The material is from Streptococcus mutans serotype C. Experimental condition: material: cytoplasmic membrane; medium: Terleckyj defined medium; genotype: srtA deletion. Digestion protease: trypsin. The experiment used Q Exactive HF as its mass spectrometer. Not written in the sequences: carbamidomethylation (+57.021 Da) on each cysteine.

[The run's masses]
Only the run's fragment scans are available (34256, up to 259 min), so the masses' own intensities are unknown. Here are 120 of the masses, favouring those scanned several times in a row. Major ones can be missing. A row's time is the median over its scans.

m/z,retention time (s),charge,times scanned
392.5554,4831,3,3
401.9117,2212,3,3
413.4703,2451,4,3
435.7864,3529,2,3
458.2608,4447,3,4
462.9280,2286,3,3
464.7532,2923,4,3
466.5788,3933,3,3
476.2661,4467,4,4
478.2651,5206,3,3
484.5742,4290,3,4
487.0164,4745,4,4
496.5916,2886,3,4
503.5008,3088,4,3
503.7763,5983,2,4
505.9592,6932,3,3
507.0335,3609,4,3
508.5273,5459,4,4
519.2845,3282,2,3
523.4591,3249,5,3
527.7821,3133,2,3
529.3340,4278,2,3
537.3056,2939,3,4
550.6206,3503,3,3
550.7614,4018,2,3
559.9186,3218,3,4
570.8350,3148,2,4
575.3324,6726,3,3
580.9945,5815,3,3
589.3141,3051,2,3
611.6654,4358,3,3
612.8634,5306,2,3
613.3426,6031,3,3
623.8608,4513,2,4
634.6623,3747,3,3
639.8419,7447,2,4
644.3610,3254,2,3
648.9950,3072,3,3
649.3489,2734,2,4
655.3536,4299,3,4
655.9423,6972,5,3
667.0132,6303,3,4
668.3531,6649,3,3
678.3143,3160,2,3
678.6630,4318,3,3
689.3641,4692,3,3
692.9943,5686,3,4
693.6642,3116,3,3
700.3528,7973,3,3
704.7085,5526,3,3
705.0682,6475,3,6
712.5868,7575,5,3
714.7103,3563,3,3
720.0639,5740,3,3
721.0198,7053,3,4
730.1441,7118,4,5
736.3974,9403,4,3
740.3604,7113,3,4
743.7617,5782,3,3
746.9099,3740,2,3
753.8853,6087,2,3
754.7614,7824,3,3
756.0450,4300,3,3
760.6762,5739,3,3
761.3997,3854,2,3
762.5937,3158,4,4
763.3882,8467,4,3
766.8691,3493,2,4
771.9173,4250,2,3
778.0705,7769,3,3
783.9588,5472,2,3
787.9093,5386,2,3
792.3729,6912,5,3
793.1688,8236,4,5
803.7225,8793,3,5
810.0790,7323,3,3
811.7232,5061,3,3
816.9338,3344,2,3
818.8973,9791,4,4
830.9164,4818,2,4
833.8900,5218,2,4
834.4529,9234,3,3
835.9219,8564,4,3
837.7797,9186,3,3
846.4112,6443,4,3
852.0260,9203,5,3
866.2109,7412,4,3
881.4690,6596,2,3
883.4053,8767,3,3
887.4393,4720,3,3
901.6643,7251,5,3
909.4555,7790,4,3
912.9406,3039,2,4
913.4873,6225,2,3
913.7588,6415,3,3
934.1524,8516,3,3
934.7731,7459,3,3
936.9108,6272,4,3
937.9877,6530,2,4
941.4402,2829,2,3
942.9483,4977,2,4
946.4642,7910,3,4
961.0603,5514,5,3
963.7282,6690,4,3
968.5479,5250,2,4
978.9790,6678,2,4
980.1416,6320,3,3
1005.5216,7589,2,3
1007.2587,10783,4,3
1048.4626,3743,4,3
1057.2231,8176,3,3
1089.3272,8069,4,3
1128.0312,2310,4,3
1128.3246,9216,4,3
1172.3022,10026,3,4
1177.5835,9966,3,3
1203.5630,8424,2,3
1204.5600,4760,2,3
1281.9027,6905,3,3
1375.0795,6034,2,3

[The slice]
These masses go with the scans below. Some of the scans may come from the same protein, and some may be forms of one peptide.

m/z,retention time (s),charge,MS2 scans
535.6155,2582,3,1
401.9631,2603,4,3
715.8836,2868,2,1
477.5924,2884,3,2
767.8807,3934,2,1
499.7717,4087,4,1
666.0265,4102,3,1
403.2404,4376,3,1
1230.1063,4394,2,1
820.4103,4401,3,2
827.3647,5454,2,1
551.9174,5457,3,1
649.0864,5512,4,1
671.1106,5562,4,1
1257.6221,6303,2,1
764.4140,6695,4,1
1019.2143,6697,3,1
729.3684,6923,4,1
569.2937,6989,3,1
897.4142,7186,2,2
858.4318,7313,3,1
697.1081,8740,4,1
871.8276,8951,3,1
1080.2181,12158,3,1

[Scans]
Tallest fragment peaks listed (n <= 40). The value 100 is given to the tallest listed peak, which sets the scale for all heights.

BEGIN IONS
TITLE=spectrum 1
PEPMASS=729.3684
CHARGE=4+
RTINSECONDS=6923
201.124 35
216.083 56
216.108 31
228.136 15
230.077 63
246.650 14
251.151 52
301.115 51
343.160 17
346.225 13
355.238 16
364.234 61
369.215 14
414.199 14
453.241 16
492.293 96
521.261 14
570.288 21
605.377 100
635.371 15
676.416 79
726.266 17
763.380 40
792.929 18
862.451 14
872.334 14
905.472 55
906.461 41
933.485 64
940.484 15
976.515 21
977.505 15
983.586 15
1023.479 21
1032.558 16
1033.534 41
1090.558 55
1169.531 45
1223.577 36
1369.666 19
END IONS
Proposed peptide: HLIQLANDAGGLDNITVALIHAESEGDQ - 90%
Fragment annotation: 201.12 int. TV | 228.14 int. NI | 230.08 int. ND | 246.65 b4++ | 251.15 b2+ | 301.12 y3-H2O+ | 343.16 int. LDN | 346.23 b3-H2O+ | 364.23 b3+ | 414.20 int. LAND | 453.24 b8++ | 492.29 b4+ | 605.38 b5+ | 676.42 b6+ | 872.33 y8+ | 905.47 b8+ | 976.52 b9+ | 1033.53 b10+ | 1090.56 b11+ | 1169.53 y11+ | 1369.67 y13+
Likely co-fragmented peptide: IIGIDLGTTNSAVAVLEGTESK [z=3] - 763.38 y7+ | 862.45 y8+ | 933.49 y9+ | 1032.56 y10+

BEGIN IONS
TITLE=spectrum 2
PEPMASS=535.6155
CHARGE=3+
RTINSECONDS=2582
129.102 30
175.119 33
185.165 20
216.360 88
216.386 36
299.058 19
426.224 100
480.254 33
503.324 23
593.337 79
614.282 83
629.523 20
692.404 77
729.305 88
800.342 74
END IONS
Proposed peptide: AGHTLIVLADGMGGHR - 99%
Fragment annotation: 175.12 y1+ | 480.25 b5+ | 593.34 b6+ | 614.28 y6+ | 692.40 b7+ | 729.31 y7+ | 800.34 y8+

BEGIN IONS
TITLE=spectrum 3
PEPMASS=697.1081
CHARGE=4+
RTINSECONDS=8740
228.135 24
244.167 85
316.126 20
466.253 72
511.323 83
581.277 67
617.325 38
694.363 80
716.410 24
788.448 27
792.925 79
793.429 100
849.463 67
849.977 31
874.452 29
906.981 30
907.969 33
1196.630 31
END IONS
Proposed peptide: EWINTDLTDLGQIRDWLVNNIEK - 60%; else something unlisted - 40%
Fragment annotation: 316.13 b2+ | 617.33 y5+ | 792.93 y13++ | 793.43 y13++ 13C | 849.46 y14++ | 906.98 y15++

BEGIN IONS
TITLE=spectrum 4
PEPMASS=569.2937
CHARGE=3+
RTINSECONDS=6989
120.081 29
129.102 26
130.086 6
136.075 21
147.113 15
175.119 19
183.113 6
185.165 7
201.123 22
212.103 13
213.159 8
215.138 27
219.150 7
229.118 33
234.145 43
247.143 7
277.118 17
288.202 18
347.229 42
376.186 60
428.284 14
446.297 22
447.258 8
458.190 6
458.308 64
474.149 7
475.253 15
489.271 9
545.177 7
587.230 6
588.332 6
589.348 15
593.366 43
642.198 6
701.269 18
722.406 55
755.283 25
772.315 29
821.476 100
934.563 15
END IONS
Proposed peptide: LNDDENAIVEFVLSK - 98%
Fragment annotation: 120.08 immonium F | 129.10 y1-H2O+ | 130.09 y1-NH3+ | 147.11 y1+ | 183.11 int. LS-H2O | 185.17 int. IV-CO | 201.12 int. LS | 213.16 int. IV | 215.14 y4-NH3++ | 219.15 int. FV-CO | 229.12 int. VE | 234.15 y2+ | 247.14 int. FV | 277.12 int. EF | 347.23 y3+ | 376.19 int. VEF | 428.28 y4-H2O+ | 446.30 y4+ | 447.26 int. FVLS | 458.19 b4+ | 474.15 int. NDDE | 475.25 int. VEFV | 489.27 int. IVEF | 587.23 b5+ | 593.37 y5+ | 701.27 b6+ | 722.41 y6+ | 755.28 b7-NH3+ | 772.32 b7+ | 821.48 y7+ | 934.56 y8+

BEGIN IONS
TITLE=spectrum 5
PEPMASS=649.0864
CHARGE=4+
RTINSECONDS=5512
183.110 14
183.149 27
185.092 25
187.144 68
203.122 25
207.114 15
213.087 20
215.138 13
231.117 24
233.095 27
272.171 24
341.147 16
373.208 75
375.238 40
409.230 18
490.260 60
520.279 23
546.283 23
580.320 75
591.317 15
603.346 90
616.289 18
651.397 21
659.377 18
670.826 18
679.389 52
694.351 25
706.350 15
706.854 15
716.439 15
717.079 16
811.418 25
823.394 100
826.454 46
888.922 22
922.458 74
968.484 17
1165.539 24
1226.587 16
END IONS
Proposed peptide: KTEQELGGQFRPFEETLLDTVR - 90%
Fragment annotation: 375.24 y3+ | 490.26 y4+ | 603.35 y5+ | 616.29 b5+ | 716.44 y6+ | 888.92 b15++
Likely co-fragmented peptide: EMTLNDGHTFVALDQVEDEFKR [z=4] - 694.35 y5+ | 823.39 y6+ | 922.46 y7+ | 1165.54 y9+

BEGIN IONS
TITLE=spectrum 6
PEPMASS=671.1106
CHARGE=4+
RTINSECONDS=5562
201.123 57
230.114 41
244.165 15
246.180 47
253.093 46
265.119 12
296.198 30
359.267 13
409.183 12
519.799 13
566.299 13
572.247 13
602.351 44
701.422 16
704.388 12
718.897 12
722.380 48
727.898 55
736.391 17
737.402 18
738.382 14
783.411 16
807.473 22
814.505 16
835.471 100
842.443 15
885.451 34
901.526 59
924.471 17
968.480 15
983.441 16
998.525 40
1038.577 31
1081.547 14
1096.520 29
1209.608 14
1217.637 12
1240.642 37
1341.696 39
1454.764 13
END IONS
Proposed peptide: ISLIHDGVYTQLTSDHSLVNELVK - 99%
Fragment annotation: 201.12 b2+ | 230.11 int. TQ | 246.18 y2+ | 253.09 int. HD | 265.12 int. YT | 296.20 b3-H2O+ | 359.27 y3+ | 409.18 int. HDGV | 519.80 y9++ | 602.35 y5+ | 701.42 y6+ | 718.90 y13-H2O++ | 727.90 y13++ | 736.39 b7+ | 783.41 y14-NH3++ | 807.47 a8+ | 814.51 y7+ | 835.47 b8+ | 842.44 y15++ | 901.53 y8+ | 998.53 b9+ | 1038.58 y9+ | 1081.55 b10-H2O+ | 1209.61 b11-H2O+ | 1240.64 y11+ | 1341.70 y12+ | 1454.76 y13+

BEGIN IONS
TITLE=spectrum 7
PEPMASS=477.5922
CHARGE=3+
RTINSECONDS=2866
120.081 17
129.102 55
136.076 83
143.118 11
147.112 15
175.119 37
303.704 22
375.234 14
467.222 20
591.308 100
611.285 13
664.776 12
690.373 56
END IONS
Proposed peptide: VGNTQQIVSEVTR - 90%
Fragment annotation: 129.10 a2+ | 175.12 y1+ | 375.23 y3+ | 591.31 y5+ | 611.29 b6-NH3+ | 690.37 y6+

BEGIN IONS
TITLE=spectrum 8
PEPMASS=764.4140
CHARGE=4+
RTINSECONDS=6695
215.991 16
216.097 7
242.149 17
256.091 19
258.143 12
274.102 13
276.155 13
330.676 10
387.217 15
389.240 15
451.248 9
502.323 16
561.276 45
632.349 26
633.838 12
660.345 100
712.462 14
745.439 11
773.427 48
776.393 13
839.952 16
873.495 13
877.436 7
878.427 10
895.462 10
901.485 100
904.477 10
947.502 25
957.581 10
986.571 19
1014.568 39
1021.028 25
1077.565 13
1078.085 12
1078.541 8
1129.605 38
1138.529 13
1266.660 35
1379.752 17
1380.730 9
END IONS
Proposed peptide: RFEQVLQIFSQAEVLHGDGTSPILLEK - 99%
Fragment annotation: 216.10 int. SQ | 242.15 int. LQ | 256.09 int. DGT-H2O | 258.14 y2-H2O+ | 274.10 int. DGT | 276.16 y2+ | 330.68 b5++ | 387.22 b6++ | 389.24 y3+ | 451.25 b7++ | 502.32 y4+ | 561.28 b4+ | 632.35 a5+ | 633.84 y12++ | 660.35 b5+ | 712.46 y6+ | 773.43 b6+ | 839.95 y16++ | 873.50 a7+ | 895.46 y17-NH3++ | 901.49 b7+ | 947.50 y18++ | 986.57 a8+ | 1014.57 b8+ | 1021.03 y19++ | 1077.57 y20++ | 1129.61 y11+ | 1266.66 y12+ | 1379.75 y13+

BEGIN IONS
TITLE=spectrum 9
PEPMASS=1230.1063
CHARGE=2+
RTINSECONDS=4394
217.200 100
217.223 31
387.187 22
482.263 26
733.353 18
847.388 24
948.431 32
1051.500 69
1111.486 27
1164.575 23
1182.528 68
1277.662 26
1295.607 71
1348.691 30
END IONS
Proposed peptide: GETVLLEGDHILAYTNSQNQEK - 90%
Fragment annotation: 387.19 b4+ | 482.26 b5-H2O+ | 733.35 y6+ | 847.39 y7+ | 948.43 y8+ | 1051.50 b10+ | 1111.49 y9+ | 1164.58 b11+ | 1182.53 y10+ | 1277.66 b12+ | 1295.61 y11+ | 1348.69 b13+

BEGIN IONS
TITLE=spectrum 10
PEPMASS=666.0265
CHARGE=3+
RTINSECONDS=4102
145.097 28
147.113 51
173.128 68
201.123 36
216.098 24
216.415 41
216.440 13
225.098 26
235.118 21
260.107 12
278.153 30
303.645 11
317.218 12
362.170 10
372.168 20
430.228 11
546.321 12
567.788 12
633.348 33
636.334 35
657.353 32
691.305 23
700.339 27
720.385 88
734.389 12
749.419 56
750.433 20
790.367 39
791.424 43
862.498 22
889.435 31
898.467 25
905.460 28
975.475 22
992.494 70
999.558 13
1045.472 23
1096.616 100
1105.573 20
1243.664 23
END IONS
Proposed peptide: VTSQISHFPHIIASSLMK - 99%
Fragment annotation: 147.11 y1+ | 173.13 a2+ | 201.12 b2+ | 278.15 y2+ | 430.23 int. TSQI | 567.79 b10++ | 636.33 y6+ | 734.39 y13++ | 749.42 y7+ | 862.50 y8+ | 898.47 y16++ | 999.56 y9+ | 1096.62 y10+ | 1243.66 y11+
Likely co-fragmented peptide: TAQQFDVVISNASSTQGIK [z=3] - 317.22 y3+ | 546.32 y5+ | 691.31 b6+ | 720.39 y7+ | 790.37 b7+ | 791.42 y8+ | 889.44 b8+ | 905.46 y9+ | 992.49 y10+ | 1105.57 y11+

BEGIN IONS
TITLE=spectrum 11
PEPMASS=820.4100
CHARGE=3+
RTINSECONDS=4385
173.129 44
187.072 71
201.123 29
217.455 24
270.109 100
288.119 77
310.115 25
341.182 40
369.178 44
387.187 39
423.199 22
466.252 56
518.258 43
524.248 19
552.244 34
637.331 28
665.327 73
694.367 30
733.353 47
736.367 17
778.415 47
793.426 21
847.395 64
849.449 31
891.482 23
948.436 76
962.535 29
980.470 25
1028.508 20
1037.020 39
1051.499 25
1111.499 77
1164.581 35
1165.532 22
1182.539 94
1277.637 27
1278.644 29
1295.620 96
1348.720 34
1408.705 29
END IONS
The same neutral mass as scan 9, in a different charge state and at about the same time. Shared peaks include scan 9's b11+, b13+, y6+, y7+, y8+, y9+, y10+ and y11+.
Proposed peptide: GETVLLEGDHILAYTNSQNQEK - 99%
Fragment annotation: 173.13 int. TV-CO | 187.07 b2+ | 201.12 int. TV | 270.11 b3-H2O+ | 288.12 b3+ | 310.12 int. GDH | 369.18 b4-H2O+ | 387.19 b4+ | 423.20 int. GDHI | 518.26 y4+ | 733.35 y6+ | 847.40 y7+ | 948.44 y8+ | 980.47 y17++ | 1028.51 b19++ | 1037.02 y18++ | 1051.50 b10+ | 1111.50 y9+ | 1164.58 b11+ | 1165.53 y10-NH3+ | 1182.54 y10+ | 1277.64 y11-H2O+ | 1278.64 y11-H2O+ 13C | 1295.62 y11+ | 1348.72 b13+ | 1408.71 y12+

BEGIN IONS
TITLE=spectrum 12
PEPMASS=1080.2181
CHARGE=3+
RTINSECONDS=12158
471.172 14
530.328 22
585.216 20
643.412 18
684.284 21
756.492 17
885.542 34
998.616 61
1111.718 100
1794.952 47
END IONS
Proposed peptide: AGVDSFYDIYVDVPDEENVILEILELLR - 90%
Fragment annotation: 471.17 int. PDEE | 530.33 y4+ | 585.22 int. PDEEN | 643.41 y5+ | 684.28 int. PDEENV | 756.49 y6+ | 885.54 y7+ | 998.62 y8+ | 1111.72 y9+ | 1794.95 y15+

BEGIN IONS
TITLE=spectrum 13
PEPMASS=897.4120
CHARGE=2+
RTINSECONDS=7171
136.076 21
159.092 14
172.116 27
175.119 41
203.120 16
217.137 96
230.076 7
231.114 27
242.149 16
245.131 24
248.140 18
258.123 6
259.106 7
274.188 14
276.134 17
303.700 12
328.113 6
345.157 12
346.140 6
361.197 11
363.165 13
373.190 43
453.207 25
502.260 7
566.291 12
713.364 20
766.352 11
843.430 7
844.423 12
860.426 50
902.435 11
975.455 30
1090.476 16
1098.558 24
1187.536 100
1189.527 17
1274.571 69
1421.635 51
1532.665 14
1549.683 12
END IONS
Proposed peptide: MIQFSPDDFFIYDR - 99%
Fragment annotation: 136.08 immonium Y | 175.12 y1+ | 217.14 a2+ | 242.15 int. IQ | 245.13 b2+ | 248.14 int. QF-CO | 276.13 int. QF | 328.11 int. PDD | 345.16 int. QFS-H2O | 363.17 int. QFS | 373.19 b3+ | 453.21 y3+ | 566.29 y4+ | 713.36 y5+ | 766.35 y12-H2O++ | 860.43 y6+ | 975.46 y7+ | 1090.48 y8+ | 1187.54 y9+ | 1274.57 y10+ | 1421.64 y11+ | 1532.67 y12-NH3+ | 1549.68 y12+

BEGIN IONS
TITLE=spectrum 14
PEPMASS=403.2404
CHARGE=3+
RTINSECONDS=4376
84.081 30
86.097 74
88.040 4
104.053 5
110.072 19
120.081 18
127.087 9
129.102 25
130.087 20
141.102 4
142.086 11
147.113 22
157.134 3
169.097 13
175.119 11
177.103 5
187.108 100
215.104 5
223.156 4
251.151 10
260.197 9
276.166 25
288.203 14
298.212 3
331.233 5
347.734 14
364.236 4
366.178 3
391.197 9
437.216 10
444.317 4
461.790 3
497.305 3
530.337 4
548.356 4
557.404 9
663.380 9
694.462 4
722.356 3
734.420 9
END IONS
Proposed peptide: DVADIHILALK - 99%
Fragment annotation: 84.08 immonium K-NH3 | 86.10 immonium L/I | 88.04 a1+ | 110.07 immonium H | 129.10 y1-H2O+ | 130.09 y1-NH3+ | 147.11 y1+ | 187.11 a2+ | 215.10 b2+ | 223.16 int. IH-CO | 251.15 int. IH | 260.20 y2+ | 298.21 int. ILA | 331.23 y3+ | 347.73 y6++ | 364.24 int. IHI | 366.18 int. DIH | 437.22 int. ADIH | 444.32 y4+ | 461.79 y8++ | 497.31 y9++ | 557.40 y5+ | 694.46 y6+

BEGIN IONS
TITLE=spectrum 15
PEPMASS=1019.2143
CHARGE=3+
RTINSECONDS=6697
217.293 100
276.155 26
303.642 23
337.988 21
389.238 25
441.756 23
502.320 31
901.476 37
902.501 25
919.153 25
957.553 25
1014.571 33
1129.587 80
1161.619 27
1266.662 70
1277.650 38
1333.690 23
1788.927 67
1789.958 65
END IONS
Proposed peptide: RFEQVLQIFSQAEVLHGDGTSPILLEK via the M+1 peak - 90%
Fragment annotation: 276.16 y2+ | 389.24 y3+ | 502.32 y4+ | 901.48 b7+ | 957.55 y9+ | 1014.57 b8+ | 1129.59 y11+ | 1161.62 b9+ | 1266.66 y12+ | 1333.69 b24++ | 1788.93 y17-H2O+ | 1789.96 y17-NH3+

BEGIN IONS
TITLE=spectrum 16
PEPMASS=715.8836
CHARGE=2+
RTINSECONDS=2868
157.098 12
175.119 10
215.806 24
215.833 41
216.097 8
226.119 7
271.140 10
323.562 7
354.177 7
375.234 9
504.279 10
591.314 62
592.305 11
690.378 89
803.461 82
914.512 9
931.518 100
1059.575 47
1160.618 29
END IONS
Same neutral mass as scan 7, in a different charge state and at about the same time. The peaks in common include scan 7's y1+, y3+, y5+ and y6+.
Proposed peptide: VGNTQQIVSEVTR - 99%
Fragment annotation: 157.10 b2+ | 175.12 y1+ | 216.10 int. NT | 271.14 b3+ | 354.18 b4-H2O+ | 375.23 y3+ | 504.28 y4+ | 591.31 y5+ | 690.38 y6+ | 803.46 y7+ | 931.52 y8+ | 1059.58 y9+ | 1160.62 y10+

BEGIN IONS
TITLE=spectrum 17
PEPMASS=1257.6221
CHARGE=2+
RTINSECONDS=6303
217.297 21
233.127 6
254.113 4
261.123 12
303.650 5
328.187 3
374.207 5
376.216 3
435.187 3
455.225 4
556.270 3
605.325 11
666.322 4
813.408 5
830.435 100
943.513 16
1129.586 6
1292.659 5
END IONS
Proposed peptide: SSPYIVNFENAYWIPQTQTQK - 90%
Fragment annotation: 233.13 int. PY-CO | 254.11 b3-H2O+ | 261.12 int. PY | 374.21 int. PYI | 376.22 y3+ | 435.19 b4+ | 455.23 int. PQTQ | 556.27 int. PQTQT | 605.33 y5+ | 813.41 y7-NH3+ | 830.44 y7+ | 943.51 y8+ | 1129.59 y9+ | 1292.66 y10+

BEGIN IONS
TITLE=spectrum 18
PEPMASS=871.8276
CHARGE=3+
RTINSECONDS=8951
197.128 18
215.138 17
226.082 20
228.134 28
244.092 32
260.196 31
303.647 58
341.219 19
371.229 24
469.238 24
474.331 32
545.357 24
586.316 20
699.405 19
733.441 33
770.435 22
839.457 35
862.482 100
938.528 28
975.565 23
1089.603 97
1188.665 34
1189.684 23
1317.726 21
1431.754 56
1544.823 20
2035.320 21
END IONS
Proposed peptide: VSQASLLASVIINEVNIESTATLLK - 99%
Fragment annotation: 197.13 int. TL-H2O | 215.14 int. TL | 226.08 int. NE-H2O | 228.13 int. IN | 244.09 int. NE | 260.20 y2+ | 341.22 int. IIN | 371.23 int. LASV | 474.33 y4+ | 545.36 y5+ | 586.32 b6+ | 699.41 b7+ | 733.44 y7+ | 770.44 b8+ | 839.46 b9-H2O+ | 862.48 y8+ | 938.53 b10-H2O+ | 975.57 y9+ | 1089.60 y10+ | 1188.67 y11+ | 1317.73 y12+ | 1431.75 y13+ | 1544.82 y14+

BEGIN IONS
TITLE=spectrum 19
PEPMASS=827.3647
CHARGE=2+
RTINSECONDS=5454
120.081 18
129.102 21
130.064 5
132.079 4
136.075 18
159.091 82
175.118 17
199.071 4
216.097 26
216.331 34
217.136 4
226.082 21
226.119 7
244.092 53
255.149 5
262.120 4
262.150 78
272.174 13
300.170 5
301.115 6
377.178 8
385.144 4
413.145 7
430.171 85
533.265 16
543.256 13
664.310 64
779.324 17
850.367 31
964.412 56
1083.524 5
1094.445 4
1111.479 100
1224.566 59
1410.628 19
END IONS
Proposed peptide: NEWLFNADMGVDSR - 90%
Fragment annotation: 120.08 immonium F | 159.09 immonium W | 175.12 y1+ | 216.10 a2+ | 226.08 b2-H2O+ | 244.09 b2+ | 262.12 int. FN | 262.15 y2+ | 272.17 int. WL-CO | 300.17 int. WL | 301.12 int. NAD | 377.18 y3+ | 413.15 b3-NH3+ | 430.17 b3+ | 533.27 y5+ | 543.26 b4+ | 664.31 y6+ | 779.32 y7+ | 850.37 y8+ | 964.41 y9+ | 1094.45 y10-NH3+ | 1111.48 y10+ | 1224.57 y11+ | 1410.63 y12+

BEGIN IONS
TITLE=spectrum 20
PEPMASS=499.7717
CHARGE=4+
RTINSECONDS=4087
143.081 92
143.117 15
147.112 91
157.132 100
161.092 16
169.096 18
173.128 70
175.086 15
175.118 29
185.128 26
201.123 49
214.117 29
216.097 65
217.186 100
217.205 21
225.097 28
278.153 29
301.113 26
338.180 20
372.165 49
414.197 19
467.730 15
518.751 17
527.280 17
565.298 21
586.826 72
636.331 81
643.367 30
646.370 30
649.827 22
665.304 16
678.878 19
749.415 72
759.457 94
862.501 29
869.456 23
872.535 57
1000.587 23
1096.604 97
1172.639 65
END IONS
The same neutral mass as scan 10, in a different charge state and at about the same time. Recurring here: scan 10's b2+, y1+, y2+, y6+, y7+, y8+ and y10+.
Proposed peptide: VTSQISHFPHIIASSLMK - 90%
Fragment annotation: 147.11 y1+ | 173.13 a2+ | 201.12 b2+ | 278.15 y2+ | 338.18 int. ISH | 372.17 int. SHF | 565.30 y5+ | 636.33 y6+ | 749.42 y7+ | 862.50 y8+ | 1096.60 y10+
Likely co-fragmented peptide: AAAIGDQLIEKLEK [z=3] - 143.08 b2+ | 214.12 b3+ | 646.37 y5+ | 759.46 y6+ | 872.54 y7+ | 1172.64 y10+

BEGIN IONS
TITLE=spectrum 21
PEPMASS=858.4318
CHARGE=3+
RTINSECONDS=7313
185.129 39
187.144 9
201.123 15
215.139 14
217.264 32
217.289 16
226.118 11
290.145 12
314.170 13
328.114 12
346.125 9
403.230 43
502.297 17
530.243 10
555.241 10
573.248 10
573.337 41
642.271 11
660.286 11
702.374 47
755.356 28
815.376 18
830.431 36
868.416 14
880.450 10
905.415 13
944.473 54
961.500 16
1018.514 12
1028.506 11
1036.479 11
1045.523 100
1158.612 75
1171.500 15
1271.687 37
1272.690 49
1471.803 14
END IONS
Proposed peptide: IAESEPGMWTSILLTNQEAVLDR - 99%
Fragment annotation: 185.13 b2+ | 187.14 int. LT-CO | 201.12 int. SI | 215.14 int. LT | 290.15 y2+ | 314.17 b3+ | 328.11 int. ESE-H2O | 346.13 int. ESE | 403.23 y3+ | 502.30 y4+ | 530.24 b5+ | 573.25 int. PGMWT | 573.34 y5+ | 702.37 y6+ | 830.43 y7+ | 944.47 y8+ | 1028.51 y9-NH3+ | 1045.52 y9+ | 1158.61 y10+ | 1171.50 b11-H2O+ | 1271.69 y11+ | 1272.69 y11+ 13C | 1471.80 y13+

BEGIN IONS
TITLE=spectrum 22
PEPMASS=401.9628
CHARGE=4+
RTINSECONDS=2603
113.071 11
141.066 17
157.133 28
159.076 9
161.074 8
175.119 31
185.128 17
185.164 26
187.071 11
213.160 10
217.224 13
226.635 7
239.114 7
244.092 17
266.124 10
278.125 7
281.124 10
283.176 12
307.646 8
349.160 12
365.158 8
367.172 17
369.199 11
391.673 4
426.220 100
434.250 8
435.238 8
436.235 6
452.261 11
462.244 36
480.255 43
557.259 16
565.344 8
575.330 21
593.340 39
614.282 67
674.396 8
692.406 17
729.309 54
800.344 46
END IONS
The same neutral mass as scan 2, at another charge and at about the same time. Shared peaks include that scan's b5+, b6+, b7+, y1+, y6+, y7+ and y8+.
Proposed peptide: AGHTLIVLADGMGGHR - 99%
Fragment annotation: 157.13 int. LA-CO | 159.08 int. AD-CO | 175.12 y1+ | 185.13 int. LA | 185.16 int. IV-CO | 187.07 int. AD | 213.16 int. IV | 239.11 int. HT | 244.09 int. ADG | 266.12 b3+ | 307.65 y6++ | 349.16 b4-H2O+ | 365.16 y7++ | 367.17 b4+ | 369.20 y3+ | 391.67 y8-H2O++ | 426.22 y4+ | 452.26 a5+ | 462.24 b5-H2O+ | 480.26 b5+ | 557.26 y5+ | 565.34 a6+ | 575.33 b6-H2O+ | 593.34 b6+ | 614.28 y6+ | 674.40 b7-H2O+ | 692.41 b7+ | 729.31 y7+ | 800.34 y8+

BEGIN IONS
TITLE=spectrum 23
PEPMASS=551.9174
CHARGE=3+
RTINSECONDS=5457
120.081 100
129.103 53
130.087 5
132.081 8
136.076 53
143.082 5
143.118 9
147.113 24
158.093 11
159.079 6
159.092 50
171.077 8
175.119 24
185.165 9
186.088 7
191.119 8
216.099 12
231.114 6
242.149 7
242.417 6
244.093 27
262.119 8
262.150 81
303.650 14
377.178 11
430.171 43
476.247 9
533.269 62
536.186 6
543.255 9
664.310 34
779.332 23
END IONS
The same neutral mass as scan 19, at another charge and at about the same time. The peaks in common include that scan's b3+, b4+, y1+, y2+, y3+, y5+, y6+ and y7+.
Proposed peptide: NEWLFNADMGVDSR - 99%
Fragment annotation: 120.08 immonium F | 158.09 y1-NH3+ | 159.09 immonium W | 175.12 y1+ | 186.09 int. NA | 216.10 a2+ | 244.09 b2+ | 262.12 int. FN | 262.15 y2+ | 377.18 y3+ | 430.17 b3+ | 476.25 y4+ | 533.27 y5+ | 543.26 b4+ | 664.31 y6+ | 779.33 y7+

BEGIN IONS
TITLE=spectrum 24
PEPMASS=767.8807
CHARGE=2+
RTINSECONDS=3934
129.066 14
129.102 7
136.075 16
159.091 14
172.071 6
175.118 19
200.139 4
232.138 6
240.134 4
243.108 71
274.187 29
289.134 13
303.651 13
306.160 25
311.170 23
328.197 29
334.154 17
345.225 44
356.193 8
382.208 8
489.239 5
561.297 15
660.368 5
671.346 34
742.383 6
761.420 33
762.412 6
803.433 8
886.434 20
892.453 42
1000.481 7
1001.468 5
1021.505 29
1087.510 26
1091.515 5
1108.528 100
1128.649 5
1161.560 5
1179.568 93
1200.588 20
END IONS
Proposed peptide: AGNIASEMTVTDLGR - 99%
Fragment annotation: 129.07 b2+ | 172.07 int. GN | 175.12 y1+ | 232.14 y2+ | 243.11 b3+ | 328.20 y3-NH3+ | 345.23 y3+ | 356.19 b4+ | 561.30 y5+ | 660.37 y6+ | 761.42 y7+ | 892.45 y8+ | 1021.51 y9+ | 1091.52 y10-NH3+ | 1108.53 y10+ | 1161.56 y11-H2O+ | 1179.57 y11+
Likely co-fragmented peptide: WFLSNGSAPGQDVR [z=2] - 274.19 y2+ | 334.15 b2+ | 671.35 y6+ | 742.38 y7+ | 886.43 y9+ | 1000.48 y10+ | 1087.51 y11+

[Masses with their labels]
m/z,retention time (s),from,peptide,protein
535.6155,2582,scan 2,AGHTLIVLADGMGGHR,protein-serine/threonine phosphatase (A0AAX1K4X2)
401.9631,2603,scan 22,AGHTLIVLADGMGGHR,protein-serine/threonine phosphatase (A0AAX1K4X2)
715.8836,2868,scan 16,VGNTQQIVSEVTR,Polysaccharide deacetylase (A0AAX1K139)
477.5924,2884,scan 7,VGNTQQIVSEVTR,Polysaccharide deacetylase (A0AAX1K139)
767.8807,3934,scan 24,AGNIASEMTVTDLGR,protein-serine/threonine phosphatase (A0AAX1K4X2)
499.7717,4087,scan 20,VTSQISHFPHIIASSLMK,Prephenate dehydrogenase (A0AAX1K4V0)
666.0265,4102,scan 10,VTSQISHFPHIIASSLMK,Prephenate dehydrogenase (A0AAX1K4V0)
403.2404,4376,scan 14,DVADIHILALK,NAD-dependent epimerase/dehydratase domain-containing protein (Q8DVT4)
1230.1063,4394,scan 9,GETVLLEGDHILAYTNSQNQEK,Trk system potassium uptake protein TrkA (A0AAX1K3D4)
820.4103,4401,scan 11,GETVLLEGDHILAYTNSQNQEK,Trk system potassium uptake protein TrkA (A0AAX1K3D4)
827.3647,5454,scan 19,NEWLFNADMGVDSR,Trk system potassium uptake protein TrkA (A0AAX1K3D4)
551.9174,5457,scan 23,NEWLFNADMGVDSR,Trk system potassium uptake protein TrkA (A0AAX1K3D4)
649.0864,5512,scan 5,KTEQELGGQFRPFEETLLDTVR,NAD-dependent epimerase/dehydratase domain-containing protein (Q8DVT4)
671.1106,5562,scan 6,ISLIHDGVYTQLTSDHSLVNELVK,protein-serine/threonine phosphatase (A0AAX1K4X2)
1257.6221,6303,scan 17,SSPYIVNFENAYWIPQTQTQK,DUF4352 domain-containing protein (A0AAX1K3J3)
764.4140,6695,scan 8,RFEQVLQIFSQAEVLHGDGTSPILLEK,Trk system potassium uptake protein TrkA (A0AAX1K3D4)
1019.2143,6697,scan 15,RFEQVLQIFSQAEVLHGDGTSPILLEK via the M+1 peak,Trk system potassium uptake protein TrkA (A0AAX1K3D4)
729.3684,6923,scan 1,HLIQLANDAGGLDNITVALIHAESEGDQ,protein-serine/threonine phosphatase (A0AAX1K4X2)
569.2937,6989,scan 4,LNDDENAIVEFVLSK,Trk system potassium uptake protein TrkA (A0AAX1K3D4)
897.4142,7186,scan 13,MIQFSPDDFFIYDR,DUF4352 domain-containing protein (A0AAX1K3J3)
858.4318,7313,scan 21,IAESEPGMWTSILLTNQEAVLDR,Prephenate dehydrogenase (A0AAX1K4V0)
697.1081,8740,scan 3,EWINTDLTDLGQIRDWLVNNIEK (uncertain),"protein-serine/threonine phosphatase (A0AAX1K4X2), if the peptide is right"
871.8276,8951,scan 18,VSQASLLASVIINEVNIESTATLLK,Trk system potassium uptake protein TrkA (A0AAX1K3D4)
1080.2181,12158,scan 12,AGVDSFYDIYVDVPDEENVILEILELLR,Prephenate dehydrogenase (A0AAX1K4V0)

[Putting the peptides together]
- Scans 1, 2, 6, 22 and 24: 4 peptides of protein-serine/threonine phosphatase (IGS65_005505, A0AAX1K4X2). These scans cover residues 27-57, 121-144 and 220-247 of its 247 residues. Scan 3 may belong here too.
- Scans 4, 8, 9, 11, 15, 18, 19 and 23: 5 peptides of Trk system potassium uptake protein TrkA (IGS65_000925, A0AAX1K3D4). These scans cover residues 35-61, 105-158 and 192-213 of its 219 residues.
- Scans 5 and 14: 2 peptides of NAD-dependent epimerase/dehydratase domain-containing protein (SMU_383c, Q8DVT4). These scans cover residues 225-235 and 318-339 of its 348 residues.
- Scans 10, 12, 20 and 21: 3 peptides of Prephenate dehydrogenase (IGS65_004185, A0AAX1K4V0). These scans cover residues 184-201, 227-249 and 292-319 of its 368 residues.
- Scans 13 and 17: 2 peptides of DUF4352 domain-containing protein (IGS65_002085, A0AAX1K3J3). These scans cover residues 138-151 and 188-208 of its 213 residues.